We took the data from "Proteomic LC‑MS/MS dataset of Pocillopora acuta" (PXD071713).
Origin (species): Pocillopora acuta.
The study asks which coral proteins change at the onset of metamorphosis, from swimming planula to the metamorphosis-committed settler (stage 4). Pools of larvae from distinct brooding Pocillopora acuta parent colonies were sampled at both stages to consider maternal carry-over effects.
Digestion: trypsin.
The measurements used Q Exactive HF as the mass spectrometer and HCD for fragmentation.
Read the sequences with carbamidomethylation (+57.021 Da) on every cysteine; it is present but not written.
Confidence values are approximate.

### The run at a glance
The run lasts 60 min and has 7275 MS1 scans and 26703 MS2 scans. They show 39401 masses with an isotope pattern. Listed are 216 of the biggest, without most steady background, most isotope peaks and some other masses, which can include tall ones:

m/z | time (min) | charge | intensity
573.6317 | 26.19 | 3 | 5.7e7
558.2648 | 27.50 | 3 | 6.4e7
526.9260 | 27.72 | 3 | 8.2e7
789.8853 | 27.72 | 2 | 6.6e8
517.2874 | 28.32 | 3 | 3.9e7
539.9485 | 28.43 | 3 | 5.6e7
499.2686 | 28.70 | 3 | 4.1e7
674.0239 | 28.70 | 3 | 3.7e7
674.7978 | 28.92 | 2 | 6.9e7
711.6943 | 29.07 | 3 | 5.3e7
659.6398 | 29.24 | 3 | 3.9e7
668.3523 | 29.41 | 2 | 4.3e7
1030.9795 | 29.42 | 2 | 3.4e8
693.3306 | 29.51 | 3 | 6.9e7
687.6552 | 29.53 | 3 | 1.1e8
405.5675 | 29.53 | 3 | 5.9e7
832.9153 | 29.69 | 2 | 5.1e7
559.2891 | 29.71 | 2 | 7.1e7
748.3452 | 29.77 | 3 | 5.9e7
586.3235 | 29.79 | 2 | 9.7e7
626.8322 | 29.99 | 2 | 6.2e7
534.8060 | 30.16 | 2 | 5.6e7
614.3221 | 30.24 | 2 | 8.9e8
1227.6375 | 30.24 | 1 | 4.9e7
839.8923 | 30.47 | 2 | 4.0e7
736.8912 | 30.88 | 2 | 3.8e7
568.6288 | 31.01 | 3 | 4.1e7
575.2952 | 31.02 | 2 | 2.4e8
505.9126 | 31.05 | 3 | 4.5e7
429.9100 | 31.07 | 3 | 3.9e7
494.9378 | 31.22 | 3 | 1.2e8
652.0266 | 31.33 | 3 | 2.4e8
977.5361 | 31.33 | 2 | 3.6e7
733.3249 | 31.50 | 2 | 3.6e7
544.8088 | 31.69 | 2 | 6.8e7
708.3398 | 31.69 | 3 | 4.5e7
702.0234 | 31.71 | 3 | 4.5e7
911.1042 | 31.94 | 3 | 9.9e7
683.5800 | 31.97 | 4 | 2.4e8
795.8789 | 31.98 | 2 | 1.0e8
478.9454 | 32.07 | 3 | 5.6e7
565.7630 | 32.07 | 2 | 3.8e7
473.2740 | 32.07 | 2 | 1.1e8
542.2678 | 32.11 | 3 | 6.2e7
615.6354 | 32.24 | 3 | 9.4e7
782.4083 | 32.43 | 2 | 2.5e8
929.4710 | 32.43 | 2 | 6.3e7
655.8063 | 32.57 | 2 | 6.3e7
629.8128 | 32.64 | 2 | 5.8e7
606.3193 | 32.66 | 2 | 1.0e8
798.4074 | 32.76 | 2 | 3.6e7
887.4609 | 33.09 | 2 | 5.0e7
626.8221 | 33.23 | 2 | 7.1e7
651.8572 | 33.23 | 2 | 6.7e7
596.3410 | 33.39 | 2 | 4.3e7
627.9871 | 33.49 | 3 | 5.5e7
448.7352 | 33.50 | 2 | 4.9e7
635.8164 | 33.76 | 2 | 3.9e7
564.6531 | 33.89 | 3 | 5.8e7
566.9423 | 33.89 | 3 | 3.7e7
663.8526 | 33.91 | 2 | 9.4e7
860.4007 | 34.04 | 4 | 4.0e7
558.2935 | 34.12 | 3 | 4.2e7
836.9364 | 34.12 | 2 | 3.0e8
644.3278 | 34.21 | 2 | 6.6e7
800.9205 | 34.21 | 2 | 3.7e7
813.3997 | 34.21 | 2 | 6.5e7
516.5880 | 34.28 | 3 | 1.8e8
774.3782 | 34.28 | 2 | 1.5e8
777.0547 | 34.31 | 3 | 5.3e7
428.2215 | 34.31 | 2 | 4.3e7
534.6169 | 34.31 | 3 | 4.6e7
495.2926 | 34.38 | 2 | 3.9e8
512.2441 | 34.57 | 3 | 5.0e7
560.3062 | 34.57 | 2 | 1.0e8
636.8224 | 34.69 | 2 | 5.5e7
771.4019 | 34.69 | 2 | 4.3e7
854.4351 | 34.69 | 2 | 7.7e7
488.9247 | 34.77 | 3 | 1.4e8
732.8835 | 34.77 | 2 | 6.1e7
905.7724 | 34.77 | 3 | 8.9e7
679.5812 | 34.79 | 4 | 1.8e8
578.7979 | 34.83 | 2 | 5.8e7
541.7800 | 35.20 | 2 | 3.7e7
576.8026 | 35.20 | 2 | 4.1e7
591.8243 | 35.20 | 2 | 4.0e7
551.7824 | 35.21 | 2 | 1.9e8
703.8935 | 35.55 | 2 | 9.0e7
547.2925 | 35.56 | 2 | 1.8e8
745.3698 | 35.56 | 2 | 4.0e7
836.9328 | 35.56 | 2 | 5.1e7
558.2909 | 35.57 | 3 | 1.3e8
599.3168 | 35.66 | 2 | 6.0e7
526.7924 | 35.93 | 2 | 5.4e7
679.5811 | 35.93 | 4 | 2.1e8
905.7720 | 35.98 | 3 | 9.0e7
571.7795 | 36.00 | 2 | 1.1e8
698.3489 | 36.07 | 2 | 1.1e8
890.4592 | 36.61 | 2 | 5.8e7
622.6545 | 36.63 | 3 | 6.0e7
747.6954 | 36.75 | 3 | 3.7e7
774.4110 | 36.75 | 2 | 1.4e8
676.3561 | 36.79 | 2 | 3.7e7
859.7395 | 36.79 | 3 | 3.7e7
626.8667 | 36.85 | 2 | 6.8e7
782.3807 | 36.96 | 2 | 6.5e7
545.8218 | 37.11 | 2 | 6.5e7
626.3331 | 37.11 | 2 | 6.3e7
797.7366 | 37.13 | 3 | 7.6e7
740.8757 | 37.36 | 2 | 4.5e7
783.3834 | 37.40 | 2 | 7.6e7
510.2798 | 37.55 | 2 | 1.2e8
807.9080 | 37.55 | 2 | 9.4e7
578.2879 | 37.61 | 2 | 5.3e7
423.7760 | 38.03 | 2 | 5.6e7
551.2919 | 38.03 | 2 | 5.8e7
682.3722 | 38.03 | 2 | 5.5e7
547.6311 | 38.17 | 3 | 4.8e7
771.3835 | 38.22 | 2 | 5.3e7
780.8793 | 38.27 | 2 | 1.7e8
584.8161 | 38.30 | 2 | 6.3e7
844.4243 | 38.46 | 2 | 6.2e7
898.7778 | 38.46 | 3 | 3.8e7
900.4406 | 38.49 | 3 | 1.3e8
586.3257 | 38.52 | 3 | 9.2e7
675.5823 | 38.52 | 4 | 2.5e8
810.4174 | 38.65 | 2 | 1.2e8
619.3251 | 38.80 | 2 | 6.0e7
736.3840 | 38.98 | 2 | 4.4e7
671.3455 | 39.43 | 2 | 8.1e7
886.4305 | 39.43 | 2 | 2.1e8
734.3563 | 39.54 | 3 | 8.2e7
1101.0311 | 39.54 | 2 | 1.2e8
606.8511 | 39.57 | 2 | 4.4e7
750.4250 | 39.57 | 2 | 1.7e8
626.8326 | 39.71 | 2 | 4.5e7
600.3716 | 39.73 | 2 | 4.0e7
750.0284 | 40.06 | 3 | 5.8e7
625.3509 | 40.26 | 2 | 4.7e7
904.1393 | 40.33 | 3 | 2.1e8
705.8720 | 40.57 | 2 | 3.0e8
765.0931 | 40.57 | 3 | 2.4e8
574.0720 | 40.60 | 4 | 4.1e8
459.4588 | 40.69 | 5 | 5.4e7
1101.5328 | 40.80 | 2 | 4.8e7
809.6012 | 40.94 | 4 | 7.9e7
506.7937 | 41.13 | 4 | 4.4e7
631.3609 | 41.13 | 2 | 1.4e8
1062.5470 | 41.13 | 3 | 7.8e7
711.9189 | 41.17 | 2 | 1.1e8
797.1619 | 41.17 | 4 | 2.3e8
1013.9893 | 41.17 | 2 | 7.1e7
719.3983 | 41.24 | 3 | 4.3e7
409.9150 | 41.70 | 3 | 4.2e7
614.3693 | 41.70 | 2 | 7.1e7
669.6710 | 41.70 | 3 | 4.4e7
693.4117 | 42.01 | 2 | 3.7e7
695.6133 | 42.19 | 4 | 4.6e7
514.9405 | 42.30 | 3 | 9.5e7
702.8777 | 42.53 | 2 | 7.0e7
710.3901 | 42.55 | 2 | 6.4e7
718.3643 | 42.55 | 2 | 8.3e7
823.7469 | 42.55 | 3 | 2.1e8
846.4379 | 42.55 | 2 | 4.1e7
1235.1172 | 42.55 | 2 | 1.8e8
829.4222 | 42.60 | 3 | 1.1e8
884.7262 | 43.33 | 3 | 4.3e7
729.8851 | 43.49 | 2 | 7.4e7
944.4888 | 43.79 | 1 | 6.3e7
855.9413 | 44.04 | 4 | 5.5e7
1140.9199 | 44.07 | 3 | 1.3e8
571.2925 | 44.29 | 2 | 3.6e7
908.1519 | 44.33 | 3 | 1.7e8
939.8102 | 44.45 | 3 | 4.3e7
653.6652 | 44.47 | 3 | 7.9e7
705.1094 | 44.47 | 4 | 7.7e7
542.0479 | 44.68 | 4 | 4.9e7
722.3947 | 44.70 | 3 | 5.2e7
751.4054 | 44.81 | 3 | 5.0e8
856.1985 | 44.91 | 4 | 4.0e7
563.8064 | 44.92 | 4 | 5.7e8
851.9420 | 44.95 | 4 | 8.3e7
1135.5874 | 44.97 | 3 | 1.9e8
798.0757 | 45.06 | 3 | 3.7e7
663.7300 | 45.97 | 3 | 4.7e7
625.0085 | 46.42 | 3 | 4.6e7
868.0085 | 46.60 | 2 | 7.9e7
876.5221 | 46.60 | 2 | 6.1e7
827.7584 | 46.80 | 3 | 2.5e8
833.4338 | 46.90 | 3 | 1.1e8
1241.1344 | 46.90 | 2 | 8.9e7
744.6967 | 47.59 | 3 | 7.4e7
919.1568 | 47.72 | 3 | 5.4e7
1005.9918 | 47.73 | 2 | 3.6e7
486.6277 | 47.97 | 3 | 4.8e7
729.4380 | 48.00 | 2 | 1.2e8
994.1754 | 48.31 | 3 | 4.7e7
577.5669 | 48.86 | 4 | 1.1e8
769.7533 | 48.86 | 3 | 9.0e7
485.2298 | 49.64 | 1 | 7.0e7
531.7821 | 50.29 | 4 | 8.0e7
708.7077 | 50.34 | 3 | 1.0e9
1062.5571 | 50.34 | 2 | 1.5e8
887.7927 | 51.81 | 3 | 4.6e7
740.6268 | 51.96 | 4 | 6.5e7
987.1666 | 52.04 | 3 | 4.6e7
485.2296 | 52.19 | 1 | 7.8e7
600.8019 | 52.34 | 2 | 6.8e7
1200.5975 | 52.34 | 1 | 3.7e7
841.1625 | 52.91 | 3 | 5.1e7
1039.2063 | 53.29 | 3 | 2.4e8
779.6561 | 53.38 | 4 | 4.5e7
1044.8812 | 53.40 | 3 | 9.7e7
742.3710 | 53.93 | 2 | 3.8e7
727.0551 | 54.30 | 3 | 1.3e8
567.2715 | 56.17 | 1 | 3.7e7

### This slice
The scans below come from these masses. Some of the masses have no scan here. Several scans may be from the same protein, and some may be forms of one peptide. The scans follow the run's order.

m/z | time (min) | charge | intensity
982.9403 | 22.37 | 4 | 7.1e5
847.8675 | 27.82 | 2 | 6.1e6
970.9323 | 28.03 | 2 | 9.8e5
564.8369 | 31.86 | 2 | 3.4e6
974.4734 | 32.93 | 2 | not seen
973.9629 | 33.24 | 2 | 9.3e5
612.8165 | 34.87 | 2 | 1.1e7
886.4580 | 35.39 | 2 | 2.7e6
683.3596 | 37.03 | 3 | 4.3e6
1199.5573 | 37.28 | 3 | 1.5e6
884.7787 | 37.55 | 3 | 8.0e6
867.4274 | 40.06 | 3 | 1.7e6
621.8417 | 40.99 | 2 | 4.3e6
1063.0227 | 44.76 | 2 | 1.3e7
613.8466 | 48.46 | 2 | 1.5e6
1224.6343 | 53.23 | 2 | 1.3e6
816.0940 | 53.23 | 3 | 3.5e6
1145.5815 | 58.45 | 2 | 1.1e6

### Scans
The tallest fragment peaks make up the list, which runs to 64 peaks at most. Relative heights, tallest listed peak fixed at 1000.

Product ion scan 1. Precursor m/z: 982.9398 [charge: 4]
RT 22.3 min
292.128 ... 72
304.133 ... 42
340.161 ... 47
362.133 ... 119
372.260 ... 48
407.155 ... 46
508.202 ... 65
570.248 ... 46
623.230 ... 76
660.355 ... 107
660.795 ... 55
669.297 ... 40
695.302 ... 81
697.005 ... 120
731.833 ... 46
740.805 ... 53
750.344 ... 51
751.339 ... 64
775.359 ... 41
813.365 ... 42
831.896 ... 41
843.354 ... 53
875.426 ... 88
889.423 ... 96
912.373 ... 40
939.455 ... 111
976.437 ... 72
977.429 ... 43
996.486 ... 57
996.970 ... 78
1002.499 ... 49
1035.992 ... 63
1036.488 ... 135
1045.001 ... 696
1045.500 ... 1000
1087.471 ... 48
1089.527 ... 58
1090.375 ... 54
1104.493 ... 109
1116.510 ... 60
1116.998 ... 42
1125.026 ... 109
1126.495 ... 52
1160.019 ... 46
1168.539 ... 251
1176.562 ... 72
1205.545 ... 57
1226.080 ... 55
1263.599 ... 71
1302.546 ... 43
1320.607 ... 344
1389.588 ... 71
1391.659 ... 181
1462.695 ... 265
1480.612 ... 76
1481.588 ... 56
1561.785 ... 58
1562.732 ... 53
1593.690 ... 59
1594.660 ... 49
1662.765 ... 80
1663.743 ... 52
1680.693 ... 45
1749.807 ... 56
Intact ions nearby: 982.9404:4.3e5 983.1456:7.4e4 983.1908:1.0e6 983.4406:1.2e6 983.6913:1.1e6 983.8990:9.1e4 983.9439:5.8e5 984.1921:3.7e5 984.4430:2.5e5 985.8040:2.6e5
Call: DTYQDKPQQTDCISCPNGASTVAAGSSSLNDCGAKPK
ID confidence: confident
Peaks accounted for:
mz,ion
292.128,YQ internal
340.161,PNGA internal
362.133,b3-H2O
372.260,y3
407.155,YQD internal
508.202,b4
570.248,PQQTD internal
623.230,b5
660.355,y6
660.795,b11 2+
697.005,y22 3+
740.805,b12 2+
750.344,y23 3+
751.339,b6
831.896,y17 2+
875.426,y18 2+
889.423,y8
912.373,b15-NH3 2+
939.455,y20 2+
976.437,b8
996.486,y21 2+
1002.499,y9
1035.992,y22-H2O 2+
1036.488,y22-NH3 2+
1045.001,y22 2+
1045.500,y22 2+ 13C
1087.471,b9-NH3
1089.527,y10
1104.493,b9
1116.510,y23-NH3 2+
1125.026,y23 2+
1160.019,y24-NH3 2+
1168.539,y24 2+
1176.562,y11
1205.545,b10
1263.599,y12
1302.546,b11-H2O
1320.607,y13
1391.659,y14
1462.695,y15
1480.612,b12
1561.785,y16
1593.690,b13
1680.693,b14

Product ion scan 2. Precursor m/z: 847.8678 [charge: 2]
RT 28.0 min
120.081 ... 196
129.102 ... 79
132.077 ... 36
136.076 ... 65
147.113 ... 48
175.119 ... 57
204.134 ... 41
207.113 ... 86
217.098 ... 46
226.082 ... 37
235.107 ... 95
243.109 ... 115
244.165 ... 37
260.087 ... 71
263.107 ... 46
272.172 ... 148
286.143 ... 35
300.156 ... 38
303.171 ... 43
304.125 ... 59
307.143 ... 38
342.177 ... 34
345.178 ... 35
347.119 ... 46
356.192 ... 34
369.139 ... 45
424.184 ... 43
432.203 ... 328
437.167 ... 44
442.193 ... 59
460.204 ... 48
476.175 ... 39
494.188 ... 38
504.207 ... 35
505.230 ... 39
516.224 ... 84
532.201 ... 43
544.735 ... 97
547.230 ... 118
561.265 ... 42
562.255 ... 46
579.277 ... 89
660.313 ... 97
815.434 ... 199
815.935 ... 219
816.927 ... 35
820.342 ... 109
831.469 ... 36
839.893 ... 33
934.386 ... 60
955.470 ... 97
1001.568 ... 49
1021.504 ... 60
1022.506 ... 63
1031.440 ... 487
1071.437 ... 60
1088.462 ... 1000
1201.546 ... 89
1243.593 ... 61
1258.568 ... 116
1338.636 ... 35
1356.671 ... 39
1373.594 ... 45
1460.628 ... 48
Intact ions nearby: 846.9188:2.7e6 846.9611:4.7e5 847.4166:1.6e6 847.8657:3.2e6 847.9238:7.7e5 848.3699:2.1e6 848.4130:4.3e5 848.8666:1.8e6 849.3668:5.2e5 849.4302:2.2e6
Call: FSSDGLGPNCLDCPR
ID confidence: confident
Peaks accounted for:
mz,ion
120.081,imm F
175.119,y1
207.113,a2
217.098,b2-H2O
235.107,b2
260.087,SDG internal
272.172,y2
347.119,SSDG internal
432.203,y3
437.167,b4
476.175,b5-H2O
494.188,b5
516.224,y8 2+
544.735,y9 2+
547.230,y4
660.313,y5
820.342,y6
934.386,y7
1031.440,y8
1071.437,y9-NH3
1088.462,y9
1201.546,y10
1258.568,y11
1373.594,y12
1460.628,y13

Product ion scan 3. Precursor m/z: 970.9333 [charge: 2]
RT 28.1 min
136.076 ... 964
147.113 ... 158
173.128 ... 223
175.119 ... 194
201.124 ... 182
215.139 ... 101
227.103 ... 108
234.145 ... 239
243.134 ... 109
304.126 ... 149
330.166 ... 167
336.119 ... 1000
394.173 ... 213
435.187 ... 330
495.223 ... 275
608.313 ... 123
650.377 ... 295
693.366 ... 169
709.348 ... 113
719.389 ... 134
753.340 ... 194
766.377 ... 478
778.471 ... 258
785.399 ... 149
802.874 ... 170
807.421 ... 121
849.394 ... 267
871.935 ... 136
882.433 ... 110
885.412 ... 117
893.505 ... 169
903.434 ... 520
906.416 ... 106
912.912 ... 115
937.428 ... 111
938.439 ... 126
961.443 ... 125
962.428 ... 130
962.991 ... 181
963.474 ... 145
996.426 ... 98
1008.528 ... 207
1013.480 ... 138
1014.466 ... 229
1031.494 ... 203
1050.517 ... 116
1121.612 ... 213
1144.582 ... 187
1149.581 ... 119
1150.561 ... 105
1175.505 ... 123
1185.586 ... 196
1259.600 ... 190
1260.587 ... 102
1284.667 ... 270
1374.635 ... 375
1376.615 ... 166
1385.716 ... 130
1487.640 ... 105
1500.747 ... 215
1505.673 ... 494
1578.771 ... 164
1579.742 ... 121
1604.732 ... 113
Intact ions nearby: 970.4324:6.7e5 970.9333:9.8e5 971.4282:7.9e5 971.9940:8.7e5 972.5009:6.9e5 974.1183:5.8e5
Call: DGYVMDDIQHGTLTCSK isolated at M+1
ID confidence: confident
Peaks accounted for:
mz,ion
136.076,imm Y
147.113,y1
215.139,TL internal
234.145,y2
336.119,b3
394.173,y3
435.187,b4
495.223,y4
608.313,y5
709.348,y6
753.340,y13 2+
766.377,y7
802.874,y14 2+
903.434,y8
912.912,y16 2+
1013.480,y9-H2O
1014.466,y9-NH3
1031.494,y9
1144.582,y10
1259.600,y11
1374.635,y12
1505.673,y13
1604.732,y14

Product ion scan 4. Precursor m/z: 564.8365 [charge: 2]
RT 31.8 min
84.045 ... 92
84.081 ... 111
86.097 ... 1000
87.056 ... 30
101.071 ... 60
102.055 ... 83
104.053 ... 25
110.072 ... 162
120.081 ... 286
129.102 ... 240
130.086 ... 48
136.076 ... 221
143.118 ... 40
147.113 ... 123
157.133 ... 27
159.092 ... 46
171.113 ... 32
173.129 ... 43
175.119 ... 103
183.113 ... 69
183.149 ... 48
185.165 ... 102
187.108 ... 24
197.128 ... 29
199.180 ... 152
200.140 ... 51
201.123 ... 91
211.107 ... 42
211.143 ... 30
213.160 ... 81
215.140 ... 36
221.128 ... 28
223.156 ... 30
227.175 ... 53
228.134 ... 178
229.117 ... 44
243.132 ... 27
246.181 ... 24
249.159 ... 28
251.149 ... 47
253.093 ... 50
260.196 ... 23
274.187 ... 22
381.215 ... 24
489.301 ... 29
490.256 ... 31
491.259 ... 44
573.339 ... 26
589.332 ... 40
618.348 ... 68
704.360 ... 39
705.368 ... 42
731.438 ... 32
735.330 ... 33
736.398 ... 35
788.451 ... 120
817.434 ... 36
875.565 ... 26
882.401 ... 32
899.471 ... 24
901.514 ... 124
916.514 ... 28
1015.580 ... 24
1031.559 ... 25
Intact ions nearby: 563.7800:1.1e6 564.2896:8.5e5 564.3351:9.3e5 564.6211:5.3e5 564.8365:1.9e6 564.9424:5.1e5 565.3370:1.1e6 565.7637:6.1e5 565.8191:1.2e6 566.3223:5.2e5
Call: LVQVADKEVK
ID confidence: probable
Peaks accounted for:
mz,ion
84.045,imm E-H2O
84.081,imm K-NH3
86.097,imm L/I
101.071,imm Q
102.055,imm E
129.102,y1-H2O
130.086,y1-NH3
147.113,y1
185.165,a2
213.160,b2
246.181,y2
618.348,y5
788.451,y7
916.514,y8
1015.580,y9

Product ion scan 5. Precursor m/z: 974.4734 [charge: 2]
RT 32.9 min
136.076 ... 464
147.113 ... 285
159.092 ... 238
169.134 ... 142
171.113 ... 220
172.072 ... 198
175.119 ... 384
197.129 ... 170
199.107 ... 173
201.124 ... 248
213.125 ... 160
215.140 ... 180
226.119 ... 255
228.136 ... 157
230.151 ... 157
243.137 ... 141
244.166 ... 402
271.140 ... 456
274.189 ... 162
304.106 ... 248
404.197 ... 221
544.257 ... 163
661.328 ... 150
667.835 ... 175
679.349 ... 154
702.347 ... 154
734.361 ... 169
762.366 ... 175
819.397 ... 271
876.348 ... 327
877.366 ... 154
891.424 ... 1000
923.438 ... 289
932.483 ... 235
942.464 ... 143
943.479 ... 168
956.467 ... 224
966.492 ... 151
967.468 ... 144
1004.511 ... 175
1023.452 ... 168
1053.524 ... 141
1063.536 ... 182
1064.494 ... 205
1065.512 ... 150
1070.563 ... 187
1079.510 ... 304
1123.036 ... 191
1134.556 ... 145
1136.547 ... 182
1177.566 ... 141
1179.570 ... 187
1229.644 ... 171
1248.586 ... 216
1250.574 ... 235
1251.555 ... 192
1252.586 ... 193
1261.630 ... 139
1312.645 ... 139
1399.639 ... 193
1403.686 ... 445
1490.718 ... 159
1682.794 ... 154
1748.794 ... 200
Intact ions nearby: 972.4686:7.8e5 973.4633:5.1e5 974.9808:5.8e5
Call: NGVWSPSNTIPDCVVSSK isolated at M+1
ID confidence: probable
Peaks accounted for:
mz,ion
147.113,y1
159.092,imm W
172.072,b2
271.140,b3
544.257,b5
679.349,y6
702.347,y13 2+
891.424,y8
1004.511,y9
1136.547,b11-NH3
1250.574,b12-H2O
1251.555,b12-NH3
1403.686,y13
1490.718,y14

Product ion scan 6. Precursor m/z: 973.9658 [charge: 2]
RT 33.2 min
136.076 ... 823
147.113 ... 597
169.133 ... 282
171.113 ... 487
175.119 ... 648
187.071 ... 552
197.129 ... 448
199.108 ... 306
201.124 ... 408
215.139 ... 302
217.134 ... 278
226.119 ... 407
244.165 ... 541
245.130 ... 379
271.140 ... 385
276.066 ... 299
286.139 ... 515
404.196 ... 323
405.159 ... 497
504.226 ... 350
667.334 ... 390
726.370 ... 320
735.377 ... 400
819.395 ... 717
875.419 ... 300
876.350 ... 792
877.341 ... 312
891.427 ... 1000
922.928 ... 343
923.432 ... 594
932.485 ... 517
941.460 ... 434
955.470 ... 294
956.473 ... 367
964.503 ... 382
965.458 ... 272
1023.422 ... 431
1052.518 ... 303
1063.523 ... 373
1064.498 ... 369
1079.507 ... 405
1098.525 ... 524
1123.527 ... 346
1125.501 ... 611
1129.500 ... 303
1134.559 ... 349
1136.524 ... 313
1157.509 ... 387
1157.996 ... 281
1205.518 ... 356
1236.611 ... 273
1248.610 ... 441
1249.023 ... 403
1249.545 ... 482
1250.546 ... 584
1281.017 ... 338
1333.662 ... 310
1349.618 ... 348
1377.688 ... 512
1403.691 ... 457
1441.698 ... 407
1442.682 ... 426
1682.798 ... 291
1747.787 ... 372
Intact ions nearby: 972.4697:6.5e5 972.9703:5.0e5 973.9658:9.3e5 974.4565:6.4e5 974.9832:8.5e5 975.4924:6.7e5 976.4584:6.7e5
Call: NGVWSPSNTIPDCVVSSK
ID confidence: possible
Peaks accounted for:
mz,ion
147.113,y1
271.140,b3
891.427,y8
965.458,parent-NH3 2+
1136.524,b11-NH3
1403.691,y13

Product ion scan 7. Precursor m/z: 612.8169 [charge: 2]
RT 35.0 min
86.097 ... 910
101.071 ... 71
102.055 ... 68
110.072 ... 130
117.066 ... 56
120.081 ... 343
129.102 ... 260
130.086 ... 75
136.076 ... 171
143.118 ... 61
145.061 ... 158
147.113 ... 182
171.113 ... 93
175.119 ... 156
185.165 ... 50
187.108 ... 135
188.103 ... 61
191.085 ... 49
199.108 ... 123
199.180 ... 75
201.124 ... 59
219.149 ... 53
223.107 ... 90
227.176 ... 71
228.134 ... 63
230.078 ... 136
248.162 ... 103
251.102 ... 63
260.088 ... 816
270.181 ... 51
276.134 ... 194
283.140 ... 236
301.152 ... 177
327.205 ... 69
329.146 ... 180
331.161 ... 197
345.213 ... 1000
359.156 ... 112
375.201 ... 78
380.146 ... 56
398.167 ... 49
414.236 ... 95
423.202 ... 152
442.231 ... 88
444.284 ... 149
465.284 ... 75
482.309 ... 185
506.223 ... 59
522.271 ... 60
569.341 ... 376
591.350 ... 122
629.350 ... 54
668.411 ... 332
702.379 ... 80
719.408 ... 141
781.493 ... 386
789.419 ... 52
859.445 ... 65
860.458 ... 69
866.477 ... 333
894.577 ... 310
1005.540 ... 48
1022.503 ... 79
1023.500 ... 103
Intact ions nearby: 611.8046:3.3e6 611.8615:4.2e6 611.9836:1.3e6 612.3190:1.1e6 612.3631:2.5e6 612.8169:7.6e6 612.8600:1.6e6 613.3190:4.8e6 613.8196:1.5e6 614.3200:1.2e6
Call: SGDVFQFVPTK
ID confidence: confident
Peaks accounted for:
mz,ion
101.071,imm Q
117.066,a2
120.081,imm F
129.102,y1-H2O
130.086,y1-NH3
145.061,b2
147.113,y1
248.162,y2
260.088,b3
327.205,y3-H2O
331.161,a4
345.213,y3
359.156,b4
375.201,VFQ internal
423.202,FQF internal
444.284,y4
506.223,b5
522.271,VFQF internal
591.350,y5
702.379,y6-NH3
719.408,y6
866.477,y7
Likely also present: GDGVILVSPPLR (2+, m/z 611.86): y1 175.119, b3 230.078, b4 329.146, b5 442.231, y4 482.309, y5 569.341, y6 668.411, y7 781.493, y8 894.577

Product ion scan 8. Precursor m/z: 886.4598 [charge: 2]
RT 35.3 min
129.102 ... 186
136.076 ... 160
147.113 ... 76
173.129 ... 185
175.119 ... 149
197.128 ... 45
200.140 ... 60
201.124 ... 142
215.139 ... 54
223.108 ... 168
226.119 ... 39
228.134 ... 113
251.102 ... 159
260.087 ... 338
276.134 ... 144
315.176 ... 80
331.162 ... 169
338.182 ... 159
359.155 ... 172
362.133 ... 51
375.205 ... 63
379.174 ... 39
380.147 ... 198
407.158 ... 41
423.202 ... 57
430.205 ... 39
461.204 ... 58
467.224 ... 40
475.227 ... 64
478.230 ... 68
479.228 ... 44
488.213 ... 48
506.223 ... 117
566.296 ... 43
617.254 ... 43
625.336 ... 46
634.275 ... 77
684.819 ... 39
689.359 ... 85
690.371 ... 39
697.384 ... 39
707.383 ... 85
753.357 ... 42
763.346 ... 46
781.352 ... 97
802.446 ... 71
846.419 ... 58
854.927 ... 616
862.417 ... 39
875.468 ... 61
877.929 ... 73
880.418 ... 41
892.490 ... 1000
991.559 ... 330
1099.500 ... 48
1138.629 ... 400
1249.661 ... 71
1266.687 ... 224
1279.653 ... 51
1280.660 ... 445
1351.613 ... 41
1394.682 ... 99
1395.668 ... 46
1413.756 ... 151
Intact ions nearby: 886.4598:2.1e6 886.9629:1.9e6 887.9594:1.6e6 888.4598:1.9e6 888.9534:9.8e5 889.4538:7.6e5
Relative to scan 7, the neutral mass is about 547.29 Da heavier. The peaks in common include scan 7's b3, b4 and b5. Moved by the same mass: scan 7's y3 to 892.490 (y7 here), y4 to 991.559 (y8 here), y5 to 1138.629 (y9 here), y6 to 1266.687 (y10 here), y7 to 1413.756 (y11 here).
Call: SGDVFQFVPTKVEYR
ID confidence: probable
Peaks accounted for:
mz,ion
136.076,imm Y
175.119,y1
197.128,VP internal
260.087,b3
276.134,FQ internal
331.162,a4
338.182,y2
359.155,b4
375.205,VFQ internal
423.202,FQF internal
467.224,y3
478.230,a5
488.213,b5-H2O
506.223,b5
566.296,y4
617.254,b6-NH3
625.336,y10-NH3 2+
707.383,y11 2+
753.357,a7
763.346,b7-H2O
781.352,b7
862.417,b8-H2O
875.468,y7-NH3
880.418,b8
892.490,y7
991.559,y8
1138.629,y9
1249.661,y10-NH3
1266.687,y10
1413.756,y11

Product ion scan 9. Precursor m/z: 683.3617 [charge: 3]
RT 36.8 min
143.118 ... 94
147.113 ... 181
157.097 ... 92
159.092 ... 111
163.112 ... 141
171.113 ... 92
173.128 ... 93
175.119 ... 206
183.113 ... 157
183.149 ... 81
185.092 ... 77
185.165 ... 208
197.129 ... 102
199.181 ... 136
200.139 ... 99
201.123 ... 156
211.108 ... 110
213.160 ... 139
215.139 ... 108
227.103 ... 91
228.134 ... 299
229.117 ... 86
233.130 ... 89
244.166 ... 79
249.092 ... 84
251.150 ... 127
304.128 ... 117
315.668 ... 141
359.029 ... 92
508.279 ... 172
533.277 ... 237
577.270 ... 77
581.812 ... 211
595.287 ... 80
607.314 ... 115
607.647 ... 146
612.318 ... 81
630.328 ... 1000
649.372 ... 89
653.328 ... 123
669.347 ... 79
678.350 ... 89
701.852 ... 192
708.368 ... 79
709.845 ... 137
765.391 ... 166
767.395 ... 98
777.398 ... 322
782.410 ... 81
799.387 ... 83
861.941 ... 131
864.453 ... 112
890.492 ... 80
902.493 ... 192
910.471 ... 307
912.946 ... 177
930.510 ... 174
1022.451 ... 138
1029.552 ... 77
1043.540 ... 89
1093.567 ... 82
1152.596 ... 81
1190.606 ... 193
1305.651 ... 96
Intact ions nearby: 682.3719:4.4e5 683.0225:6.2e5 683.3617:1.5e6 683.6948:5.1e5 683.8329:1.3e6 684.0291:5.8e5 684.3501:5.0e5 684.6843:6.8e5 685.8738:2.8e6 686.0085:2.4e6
Call: INPPEISKDYLFPPGMTK isolated at M+1
ID confidence: probable
Peaks accounted for:
mz,ion
147.113,y1
200.139,a2
211.108,b2-NH3
228.134,b2
315.668,y6 2+
533.277,y5
607.314,y16 3+
607.647,y16 3+ 13C
612.318,y6-H2O
630.328,y6
777.398,y7
861.941,y15 2+
890.492,y8
910.471,y16 2+

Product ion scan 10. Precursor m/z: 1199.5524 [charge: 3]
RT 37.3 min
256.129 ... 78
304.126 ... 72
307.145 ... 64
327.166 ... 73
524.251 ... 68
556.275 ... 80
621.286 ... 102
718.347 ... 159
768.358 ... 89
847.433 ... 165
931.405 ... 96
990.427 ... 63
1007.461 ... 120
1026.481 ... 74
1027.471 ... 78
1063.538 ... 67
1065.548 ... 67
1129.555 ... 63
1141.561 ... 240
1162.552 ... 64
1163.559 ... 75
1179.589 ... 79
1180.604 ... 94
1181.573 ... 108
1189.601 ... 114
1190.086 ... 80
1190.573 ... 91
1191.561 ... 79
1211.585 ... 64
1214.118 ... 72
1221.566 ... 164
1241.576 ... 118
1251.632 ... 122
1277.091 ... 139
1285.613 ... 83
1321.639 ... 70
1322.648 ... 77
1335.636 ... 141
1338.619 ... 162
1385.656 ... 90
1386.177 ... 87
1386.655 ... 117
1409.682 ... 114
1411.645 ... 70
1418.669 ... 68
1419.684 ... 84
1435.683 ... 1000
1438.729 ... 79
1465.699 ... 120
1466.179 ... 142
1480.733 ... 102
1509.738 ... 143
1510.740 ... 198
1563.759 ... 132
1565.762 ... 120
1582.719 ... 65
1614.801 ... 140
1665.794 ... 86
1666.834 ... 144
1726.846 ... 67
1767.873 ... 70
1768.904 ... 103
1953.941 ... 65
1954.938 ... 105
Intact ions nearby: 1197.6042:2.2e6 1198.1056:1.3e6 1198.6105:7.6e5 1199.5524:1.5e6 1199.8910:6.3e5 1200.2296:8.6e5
Call: VSSASSFCTVQCPSGSNLYKPPPNVYFWQCK isolated at M+1
ID confidence: confident
Peaks accounted for:
mz,ion
256.129,b3-H2O
307.145,y2
327.166,b4-H2O
524.251,NVYF internal
556.275,PSGSNL internal
621.286,y4
718.347,y11 2+
768.358,y5
931.405,y6
1141.561,y19 2+
1221.566,y20 2+
1241.576,y9
1277.091,y21-NH3 2+
1285.613,y21 2+
1338.619,y10
1385.656,y23 2+
1418.669,y11-NH3
1419.684,y11-NH3 13C
1435.683,y11
1465.699,y24 2+
1563.759,y12
1582.719,y26 2+
1726.846,y13
1953.941,y15
1954.938,y15 13C

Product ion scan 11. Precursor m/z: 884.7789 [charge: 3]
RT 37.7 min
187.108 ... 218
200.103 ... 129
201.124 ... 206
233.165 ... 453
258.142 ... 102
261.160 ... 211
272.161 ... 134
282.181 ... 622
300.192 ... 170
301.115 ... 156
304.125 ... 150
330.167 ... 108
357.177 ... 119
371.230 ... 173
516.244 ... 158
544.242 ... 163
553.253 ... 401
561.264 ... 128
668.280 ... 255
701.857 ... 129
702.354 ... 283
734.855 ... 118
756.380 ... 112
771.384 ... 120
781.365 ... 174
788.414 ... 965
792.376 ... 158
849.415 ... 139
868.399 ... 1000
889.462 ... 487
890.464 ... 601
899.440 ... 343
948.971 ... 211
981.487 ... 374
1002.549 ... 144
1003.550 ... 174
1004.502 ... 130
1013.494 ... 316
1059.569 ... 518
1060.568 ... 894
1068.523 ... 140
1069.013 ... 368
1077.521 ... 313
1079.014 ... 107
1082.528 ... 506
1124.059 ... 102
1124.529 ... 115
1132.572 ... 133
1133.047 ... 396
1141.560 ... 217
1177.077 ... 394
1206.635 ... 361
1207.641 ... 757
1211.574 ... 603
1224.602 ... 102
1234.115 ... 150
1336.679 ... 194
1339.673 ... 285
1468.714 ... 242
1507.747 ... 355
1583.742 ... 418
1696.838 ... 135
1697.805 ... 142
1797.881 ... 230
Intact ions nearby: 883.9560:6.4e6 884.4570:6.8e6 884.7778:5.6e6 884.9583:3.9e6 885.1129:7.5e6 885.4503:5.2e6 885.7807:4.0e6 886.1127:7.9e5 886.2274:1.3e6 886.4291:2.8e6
Call: VSLAQQEVTIDEKETISLDCFAR
ID confidence: confident
Peaks accounted for:
mz,ion
187.108,b2
200.103,AQ internal
201.124,SL internal
272.161,SLA internal
282.181,b3-H2O
300.192,b3
330.167,EVT internal
357.177,QEV internal
371.230,b4
553.253,y4
668.280,y5
734.855,y12 2+
756.380,b7
781.365,y6
792.376,y13 2+
868.399,y7
899.440,y15 2+
948.971,y16 2+
981.487,y8
1004.502,y17-H2O 2+
1013.494,y17 2+
1068.523,y18-H2O 2+
1069.013,y18-NH3 2+
1077.521,y18 2+
1082.528,y9
1133.047,y19-NH3 2+
1141.560,y19 2+
1177.077,y20 2+
1211.574,y10
1224.602,y21-H2O 2+
1339.673,y11
1468.714,y12
1583.742,y13
1696.838,y14
1797.881,y15
Likely also present: FLGNEFGLTPSTNLEK (2+, m/z 883.95): b2 261.160, b5 561.264, y7 788.414, y8 889.462, y9 1002.549, y10 1059.569, y11 1206.635

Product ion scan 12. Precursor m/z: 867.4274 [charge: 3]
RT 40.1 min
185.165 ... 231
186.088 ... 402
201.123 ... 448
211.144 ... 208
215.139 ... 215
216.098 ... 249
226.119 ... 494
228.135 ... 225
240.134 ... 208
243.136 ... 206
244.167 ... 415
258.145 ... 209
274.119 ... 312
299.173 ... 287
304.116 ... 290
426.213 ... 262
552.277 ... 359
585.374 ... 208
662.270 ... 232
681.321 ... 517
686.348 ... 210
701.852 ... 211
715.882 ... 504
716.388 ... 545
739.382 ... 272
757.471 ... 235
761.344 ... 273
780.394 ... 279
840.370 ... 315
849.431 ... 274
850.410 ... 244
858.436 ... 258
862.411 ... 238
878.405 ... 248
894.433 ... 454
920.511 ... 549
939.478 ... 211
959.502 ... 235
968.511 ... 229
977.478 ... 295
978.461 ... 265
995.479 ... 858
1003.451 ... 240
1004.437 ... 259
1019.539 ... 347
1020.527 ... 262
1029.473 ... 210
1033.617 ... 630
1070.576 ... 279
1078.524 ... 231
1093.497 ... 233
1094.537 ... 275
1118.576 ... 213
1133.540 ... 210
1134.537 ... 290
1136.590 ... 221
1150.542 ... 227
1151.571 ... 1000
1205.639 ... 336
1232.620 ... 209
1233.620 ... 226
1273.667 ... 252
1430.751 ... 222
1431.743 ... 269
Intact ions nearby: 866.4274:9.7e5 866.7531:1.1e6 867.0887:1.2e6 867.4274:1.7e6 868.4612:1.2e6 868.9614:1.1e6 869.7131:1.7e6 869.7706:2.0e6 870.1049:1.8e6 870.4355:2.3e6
Call: AVSWIEPTFSDNVGVTNVENQYK isolated at M+3
ID confidence: probable
Peaks accounted for:
mz,ion
240.134,b3-H2O
258.145,b3
426.213,b4-H2O
552.277,y4
681.321,y5
686.348,b6
780.394,y6
894.433,y7
977.478,y8-H2O
978.461,y8-NH3
995.479,y8
1094.537,y9
1134.537,y10-NH3
1151.571,y10
1232.620,y11-H2O
1233.620,y11-NH3

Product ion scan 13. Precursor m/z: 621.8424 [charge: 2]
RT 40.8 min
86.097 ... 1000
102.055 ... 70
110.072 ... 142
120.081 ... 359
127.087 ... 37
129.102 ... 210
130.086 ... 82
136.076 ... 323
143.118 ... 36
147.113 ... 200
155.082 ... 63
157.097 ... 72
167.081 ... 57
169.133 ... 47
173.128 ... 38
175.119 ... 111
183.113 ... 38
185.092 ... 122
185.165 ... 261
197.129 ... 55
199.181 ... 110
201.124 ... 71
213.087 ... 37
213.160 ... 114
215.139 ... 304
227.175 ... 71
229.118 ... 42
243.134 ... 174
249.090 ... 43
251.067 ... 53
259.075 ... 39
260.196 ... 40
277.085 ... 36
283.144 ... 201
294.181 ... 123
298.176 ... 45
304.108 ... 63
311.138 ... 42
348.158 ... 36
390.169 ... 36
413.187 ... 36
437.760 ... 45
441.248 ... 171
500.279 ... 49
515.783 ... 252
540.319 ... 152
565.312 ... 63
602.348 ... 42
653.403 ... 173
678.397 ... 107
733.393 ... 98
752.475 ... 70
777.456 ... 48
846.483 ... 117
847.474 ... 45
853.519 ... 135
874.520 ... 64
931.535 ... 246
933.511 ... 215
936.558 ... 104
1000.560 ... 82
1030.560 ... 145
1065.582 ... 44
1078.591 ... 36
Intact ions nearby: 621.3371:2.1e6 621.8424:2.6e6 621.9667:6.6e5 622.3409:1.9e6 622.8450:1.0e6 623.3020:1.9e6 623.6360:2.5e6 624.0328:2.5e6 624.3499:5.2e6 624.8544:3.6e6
Call: IEM[Oxidation]TVIVFFK
ID confidence: confident
Peaks accounted for:
mz,ion
86.097,imm L/I
102.055,imm E
120.081,imm F
129.102,y1-H2O
130.086,y1-NH3
147.113,y1
173.128,TV-CO internal
183.113,TV-H2O internal
185.165,VI-CO internal
201.124,TV internal
213.160,VI internal
215.139,a2
243.134,b2
249.090,M[Oxidation]T internal
259.075,EM[Oxidation]-H2O internal
277.085,EM[Oxidation] internal
294.181,y2
348.158,M[Oxidation]TV internal
390.169,b3
441.248,y3
540.319,y4
653.403,y5
752.475,y6
853.519,y7
936.558,y8-CH4SO
1000.560,y8

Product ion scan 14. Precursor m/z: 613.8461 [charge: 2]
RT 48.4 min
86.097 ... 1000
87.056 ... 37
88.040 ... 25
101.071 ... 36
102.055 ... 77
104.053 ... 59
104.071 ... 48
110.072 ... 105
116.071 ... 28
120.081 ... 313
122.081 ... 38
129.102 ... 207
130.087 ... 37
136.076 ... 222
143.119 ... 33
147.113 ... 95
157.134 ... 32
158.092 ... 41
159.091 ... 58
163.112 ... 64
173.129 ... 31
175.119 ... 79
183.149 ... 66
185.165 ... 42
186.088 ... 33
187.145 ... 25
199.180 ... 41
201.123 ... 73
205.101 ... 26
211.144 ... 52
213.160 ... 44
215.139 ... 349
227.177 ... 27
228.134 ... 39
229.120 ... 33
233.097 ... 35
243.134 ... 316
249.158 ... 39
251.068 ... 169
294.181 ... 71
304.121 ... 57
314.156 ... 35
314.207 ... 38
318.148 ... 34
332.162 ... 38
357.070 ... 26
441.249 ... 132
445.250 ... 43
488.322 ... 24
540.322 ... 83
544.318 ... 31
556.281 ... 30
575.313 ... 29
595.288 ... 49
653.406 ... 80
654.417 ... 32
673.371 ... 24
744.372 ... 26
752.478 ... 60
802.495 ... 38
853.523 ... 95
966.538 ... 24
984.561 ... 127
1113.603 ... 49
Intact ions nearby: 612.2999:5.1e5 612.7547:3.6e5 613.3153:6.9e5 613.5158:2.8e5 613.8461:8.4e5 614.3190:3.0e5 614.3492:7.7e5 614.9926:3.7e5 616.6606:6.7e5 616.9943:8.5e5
Against scan 13, this peptide measures about 15.99 Da lighter. The peaks in common include scan 13's b2, y1, y2, y3, y4, y5, y6 and y7. Shifted by that mass: scan 13's y8 to 984.561.
Call: IEMTVIVFFK
ID confidence: confident
Peaks accounted for:
mz,ion
86.097,imm L/I
102.055,imm E
104.053,imm M
120.081,imm F
129.102,y1-H2O
130.087,y1-NH3
147.113,y1
173.129,TV-CO internal
185.165,VI-CO internal
201.123,TV internal
205.101,MT-CO internal
213.160,VI internal
215.139,a2
233.097,MT internal
243.134,b2
294.181,y2
314.156,MTV-H2O internal
314.207,TVI internal
332.162,MTV internal
441.249,y3
445.250,MTVI internal
540.322,y4
556.281,b5-H2O
653.406,y5
752.478,y6
853.523,y7
966.538,y8-H2O
984.561,y8
1113.603,y9

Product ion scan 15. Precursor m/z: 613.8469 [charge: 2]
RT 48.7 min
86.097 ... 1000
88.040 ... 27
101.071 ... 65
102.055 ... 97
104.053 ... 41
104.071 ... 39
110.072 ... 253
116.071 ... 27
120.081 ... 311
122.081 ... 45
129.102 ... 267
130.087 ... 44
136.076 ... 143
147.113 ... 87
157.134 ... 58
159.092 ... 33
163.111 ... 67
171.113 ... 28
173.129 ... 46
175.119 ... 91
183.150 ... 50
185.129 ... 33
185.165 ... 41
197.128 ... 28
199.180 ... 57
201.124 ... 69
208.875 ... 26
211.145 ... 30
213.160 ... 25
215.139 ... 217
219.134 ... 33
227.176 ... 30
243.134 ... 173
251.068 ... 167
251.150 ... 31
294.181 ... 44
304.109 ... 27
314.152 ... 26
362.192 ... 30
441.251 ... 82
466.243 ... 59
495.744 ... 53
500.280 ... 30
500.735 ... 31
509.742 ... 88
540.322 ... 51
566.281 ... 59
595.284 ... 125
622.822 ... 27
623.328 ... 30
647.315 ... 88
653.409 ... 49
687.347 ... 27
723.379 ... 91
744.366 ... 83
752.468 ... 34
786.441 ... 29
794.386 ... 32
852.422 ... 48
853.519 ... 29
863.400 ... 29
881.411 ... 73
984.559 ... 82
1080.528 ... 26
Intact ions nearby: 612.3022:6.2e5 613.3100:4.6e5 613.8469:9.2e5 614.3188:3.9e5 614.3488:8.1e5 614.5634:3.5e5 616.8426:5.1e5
The same precursor as scan 14 and at about the same time. Recurring here: that scan's y1, y2, y3, y4, y5, y6, y7 and y8.
Call: IEMTVIVFFK
ID confidence: confident
Peaks accounted for:
mz,ion
86.097,imm L/I
102.055,imm E
104.053,imm M
120.081,imm F
129.102,y1-H2O
130.087,y1-NH3
147.113,y1
173.129,TV-CO internal
185.165,VI-CO internal
201.124,TV internal
213.160,VI internal
215.139,a2
243.134,b2
294.181,y2
441.251,y3
540.322,y4
653.409,y5
752.468,y6
786.441,b7
853.519,y7
984.559,y8

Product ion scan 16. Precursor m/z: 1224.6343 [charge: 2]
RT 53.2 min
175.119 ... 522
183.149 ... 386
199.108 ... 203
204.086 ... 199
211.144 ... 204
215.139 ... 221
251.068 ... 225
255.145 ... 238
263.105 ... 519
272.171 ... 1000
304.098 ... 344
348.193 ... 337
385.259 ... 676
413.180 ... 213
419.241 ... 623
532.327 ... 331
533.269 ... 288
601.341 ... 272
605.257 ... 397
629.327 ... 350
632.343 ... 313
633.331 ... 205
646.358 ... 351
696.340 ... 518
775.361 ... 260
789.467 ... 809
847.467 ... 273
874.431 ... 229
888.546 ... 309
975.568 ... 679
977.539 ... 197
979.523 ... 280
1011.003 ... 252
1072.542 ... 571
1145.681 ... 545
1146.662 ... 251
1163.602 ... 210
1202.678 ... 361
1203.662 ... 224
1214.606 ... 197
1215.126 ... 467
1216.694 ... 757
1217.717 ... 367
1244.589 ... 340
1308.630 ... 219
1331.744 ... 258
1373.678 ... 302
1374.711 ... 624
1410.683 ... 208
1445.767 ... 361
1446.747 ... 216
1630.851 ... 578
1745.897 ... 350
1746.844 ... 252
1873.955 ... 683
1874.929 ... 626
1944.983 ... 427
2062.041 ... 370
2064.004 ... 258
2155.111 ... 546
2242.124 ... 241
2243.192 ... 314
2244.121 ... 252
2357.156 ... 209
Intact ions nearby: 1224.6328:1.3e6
Call: RVEPATGFVDGDLIESFLDLPR isolated at M+2
ID confidence: probable
Peaks accounted for:
mz,ion
175.119,y1
255.145,y2-NH3
272.171,y2
348.193,SFL internal
385.259,y3
847.467,y7
1072.542,b10
1202.678,y10
1215.126,parent-NH3 2+
1244.589,b12

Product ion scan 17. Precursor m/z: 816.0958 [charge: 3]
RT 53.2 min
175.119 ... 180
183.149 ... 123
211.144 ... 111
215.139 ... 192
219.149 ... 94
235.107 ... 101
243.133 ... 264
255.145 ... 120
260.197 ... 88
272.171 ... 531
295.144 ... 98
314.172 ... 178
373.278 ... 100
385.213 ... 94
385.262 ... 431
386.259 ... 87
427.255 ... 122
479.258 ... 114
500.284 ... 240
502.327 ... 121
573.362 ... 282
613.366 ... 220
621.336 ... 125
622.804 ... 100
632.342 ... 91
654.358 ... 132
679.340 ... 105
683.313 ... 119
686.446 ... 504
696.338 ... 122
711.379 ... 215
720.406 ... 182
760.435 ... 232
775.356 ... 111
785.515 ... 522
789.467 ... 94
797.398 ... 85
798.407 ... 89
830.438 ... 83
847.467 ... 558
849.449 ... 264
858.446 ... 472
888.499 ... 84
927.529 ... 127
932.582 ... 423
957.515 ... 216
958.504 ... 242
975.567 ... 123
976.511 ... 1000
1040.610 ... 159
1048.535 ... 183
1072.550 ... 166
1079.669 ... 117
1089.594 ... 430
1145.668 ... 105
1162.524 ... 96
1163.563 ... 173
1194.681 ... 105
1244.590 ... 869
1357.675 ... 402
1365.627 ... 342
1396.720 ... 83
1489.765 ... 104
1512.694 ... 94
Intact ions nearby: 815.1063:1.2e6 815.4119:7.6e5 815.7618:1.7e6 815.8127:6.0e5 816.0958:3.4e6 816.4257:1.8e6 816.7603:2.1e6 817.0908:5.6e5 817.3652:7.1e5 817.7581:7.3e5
Call: RVEPATGFVDGDLIESFLDLPR
ID confidence: confident
Peaks accounted for:
mz,ion
175.119,y1
183.149,LP-CO internal
211.144,LP internal
215.139,IE-CO internal
235.107,SF internal
243.133,IE internal
255.145,y2-NH3
272.171,y2
479.258,b9 2+
500.284,y4
613.366,y5
622.804,b12 2+
654.358,b6
679.340,b13 2+
711.379,b7
760.435,y6
830.438,y7-NH3
847.467,y7
858.446,b8
957.515,b9
958.504,y8-H2O
976.511,y8
1072.550,b10
1089.594,y9
1244.590,b12
1357.675,b13
1489.765,y13

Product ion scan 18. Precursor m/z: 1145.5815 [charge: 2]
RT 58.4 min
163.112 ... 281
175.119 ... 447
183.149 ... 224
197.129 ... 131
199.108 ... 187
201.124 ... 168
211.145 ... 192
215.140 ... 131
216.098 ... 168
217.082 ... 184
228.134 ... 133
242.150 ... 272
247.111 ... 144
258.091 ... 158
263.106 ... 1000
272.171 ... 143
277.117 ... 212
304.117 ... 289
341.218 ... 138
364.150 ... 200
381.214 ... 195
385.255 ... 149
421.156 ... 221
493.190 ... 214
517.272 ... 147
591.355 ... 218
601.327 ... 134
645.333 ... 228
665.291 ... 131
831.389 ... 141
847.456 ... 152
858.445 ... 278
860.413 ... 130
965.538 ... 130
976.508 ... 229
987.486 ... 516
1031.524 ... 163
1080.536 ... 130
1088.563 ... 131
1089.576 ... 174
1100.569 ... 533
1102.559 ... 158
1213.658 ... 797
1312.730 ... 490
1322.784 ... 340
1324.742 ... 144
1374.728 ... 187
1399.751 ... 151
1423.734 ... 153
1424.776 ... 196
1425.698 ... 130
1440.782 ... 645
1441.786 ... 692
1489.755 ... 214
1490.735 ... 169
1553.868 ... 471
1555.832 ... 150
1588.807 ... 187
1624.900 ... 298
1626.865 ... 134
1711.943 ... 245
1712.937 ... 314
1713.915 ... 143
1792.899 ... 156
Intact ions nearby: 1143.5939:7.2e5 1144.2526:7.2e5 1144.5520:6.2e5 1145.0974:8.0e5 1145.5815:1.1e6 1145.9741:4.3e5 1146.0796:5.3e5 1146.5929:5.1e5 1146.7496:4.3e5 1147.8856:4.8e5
Against scan 17, the neutral mass is about 156.12 Da lighter. Recurring here: that scan's y1, y2, y7, y8, y9 and y13.
Call: VEPATGFVDGDLIESFLDLPR
ID confidence: confident
Peaks accounted for:
mz,ion
175.119,y1
201.124,a2
272.171,y2
385.255,y3
847.456,y7
976.508,y8
1031.524,y19 2+
1089.576,y9
1374.728,y12
1425.698,b14-H2O
1489.755,y13
1588.807,y14
1792.899,y16

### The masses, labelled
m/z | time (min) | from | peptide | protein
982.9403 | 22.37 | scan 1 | DTYQDKPQQTDCISCPNGASTVAAGSSSLNDCGAKPK | Sushi, von Willebrand factor type A, EGF and pentraxin domain-containing protein 1-like (A0AAU9WU56)
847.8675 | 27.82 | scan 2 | FSSDGLGPNCLDCPR | Sushi, von Willebrand factor type A, EGF and pentraxin domain-containing protein 1-like (A0AAU9WU56)
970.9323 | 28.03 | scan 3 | DGYVMDDIQHGTLTCSK isolated at M+1 | Sushi, von Willebrand factor type A, EGF and pentraxin domain-containing protein 1-like (A0AAU9WU56)
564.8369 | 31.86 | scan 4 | LVQVADKEVK | DNA damage-binding protein 1 (A0A3M6UTJ2)
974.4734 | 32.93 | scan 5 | NGVWSPSNTIPDCVVSSK isolated at M+1 | Sushi, von Willebrand factor type A, EGF and pentraxin domain-containing protein 1-like (A0AAU9WU56)
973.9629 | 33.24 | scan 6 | NGVWSPSNTIPDCVVSSK (only a guess) | Sushi, von Willebrand factor type A, EGF and pentraxin domain-containing protein 1-like (A0AAU9WU56), if the peptide is right
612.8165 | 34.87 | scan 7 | SGDVFQFVPTK | Sushi, von Willebrand factor type A, EGF and pentraxin domain-containing protein 1-like (A0AAU9WU56)
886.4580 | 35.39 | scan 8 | SGDVFQFVPTKVEYR | Sushi, von Willebrand factor type A, EGF and pentraxin domain-containing protein 1-like (A0AAU9WU56)
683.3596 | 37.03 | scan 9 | INPPEISKDYLFPPGMTK isolated at M+1 | Sushi, von Willebrand factor type A, EGF and pentraxin domain-containing protein 1-like (A0AAU9WU56)
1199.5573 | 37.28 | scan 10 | VSSASSFCTVQCPSGSNLYKPPPNVYFWQCK isolated at M+1 | Sushi, von Willebrand factor type A, EGF and pentraxin domain-containing protein 1-like (A0AAU9WU56)
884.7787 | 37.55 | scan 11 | VSLAQQEVTIDEKETISLDCFAR | Sushi, von Willebrand factor type A, EGF and pentraxin domain-containing protein 1-like (A0AAU9WU56)
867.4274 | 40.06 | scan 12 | AVSWIEPTFSDNVGVTNVENQYK isolated at M+3 | Sushi, von Willebrand factor type A, EGF and pentraxin domain-containing protein 1-like (A0AAU9WU56)
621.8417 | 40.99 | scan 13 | IEM[Oxidation]TVIVFFK | a variant or close relative of Sushi, von Willebrand factor type A, EGF and pentraxin domain-containing protein 1-like (A0AAU9WU56)
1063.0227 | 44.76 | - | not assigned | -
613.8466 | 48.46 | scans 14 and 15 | IEMTVIVFFK | a variant or close relative of Sushi, von Willebrand factor type A, EGF and pentraxin domain-containing protein 1-like (A0AAU9WU56)
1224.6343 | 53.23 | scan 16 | RVEPATGFVDGDLIESFLDLPR isolated at M+2 | DNA damage-binding protein 1 (A0A3M6UTJ2)
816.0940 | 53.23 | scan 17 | RVEPATGFVDGDLIESFLDLPR | DNA damage-binding protein 1 (A0A3M6UTJ2)
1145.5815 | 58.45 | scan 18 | VEPATGFVDGDLIESFLDLPR | DNA damage-binding protein 1 (A0A3M6UTJ2)

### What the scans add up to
- Scans 1, 2, 3, 5, 7, 8, 9, 10, 11, 12, 13, 14 and 15: 11 peptides of Sushi, von Willebrand factor type A, EGF and pentraxin domain-containing protein 1-like (PMEA_00012346, A0AAU9WU56, Pocillopora meandrina) or of its close relatives. Scan 6 may belong here too.
- Scans 4, 16, 17 and 18: 3 peptides of DNA damage-binding protein 1 (pdam_00016147, A0A3M6UTJ2, Pocillopora damicornis). These scans cover residues 933-942 and 1137-1158 of its 1196 residues.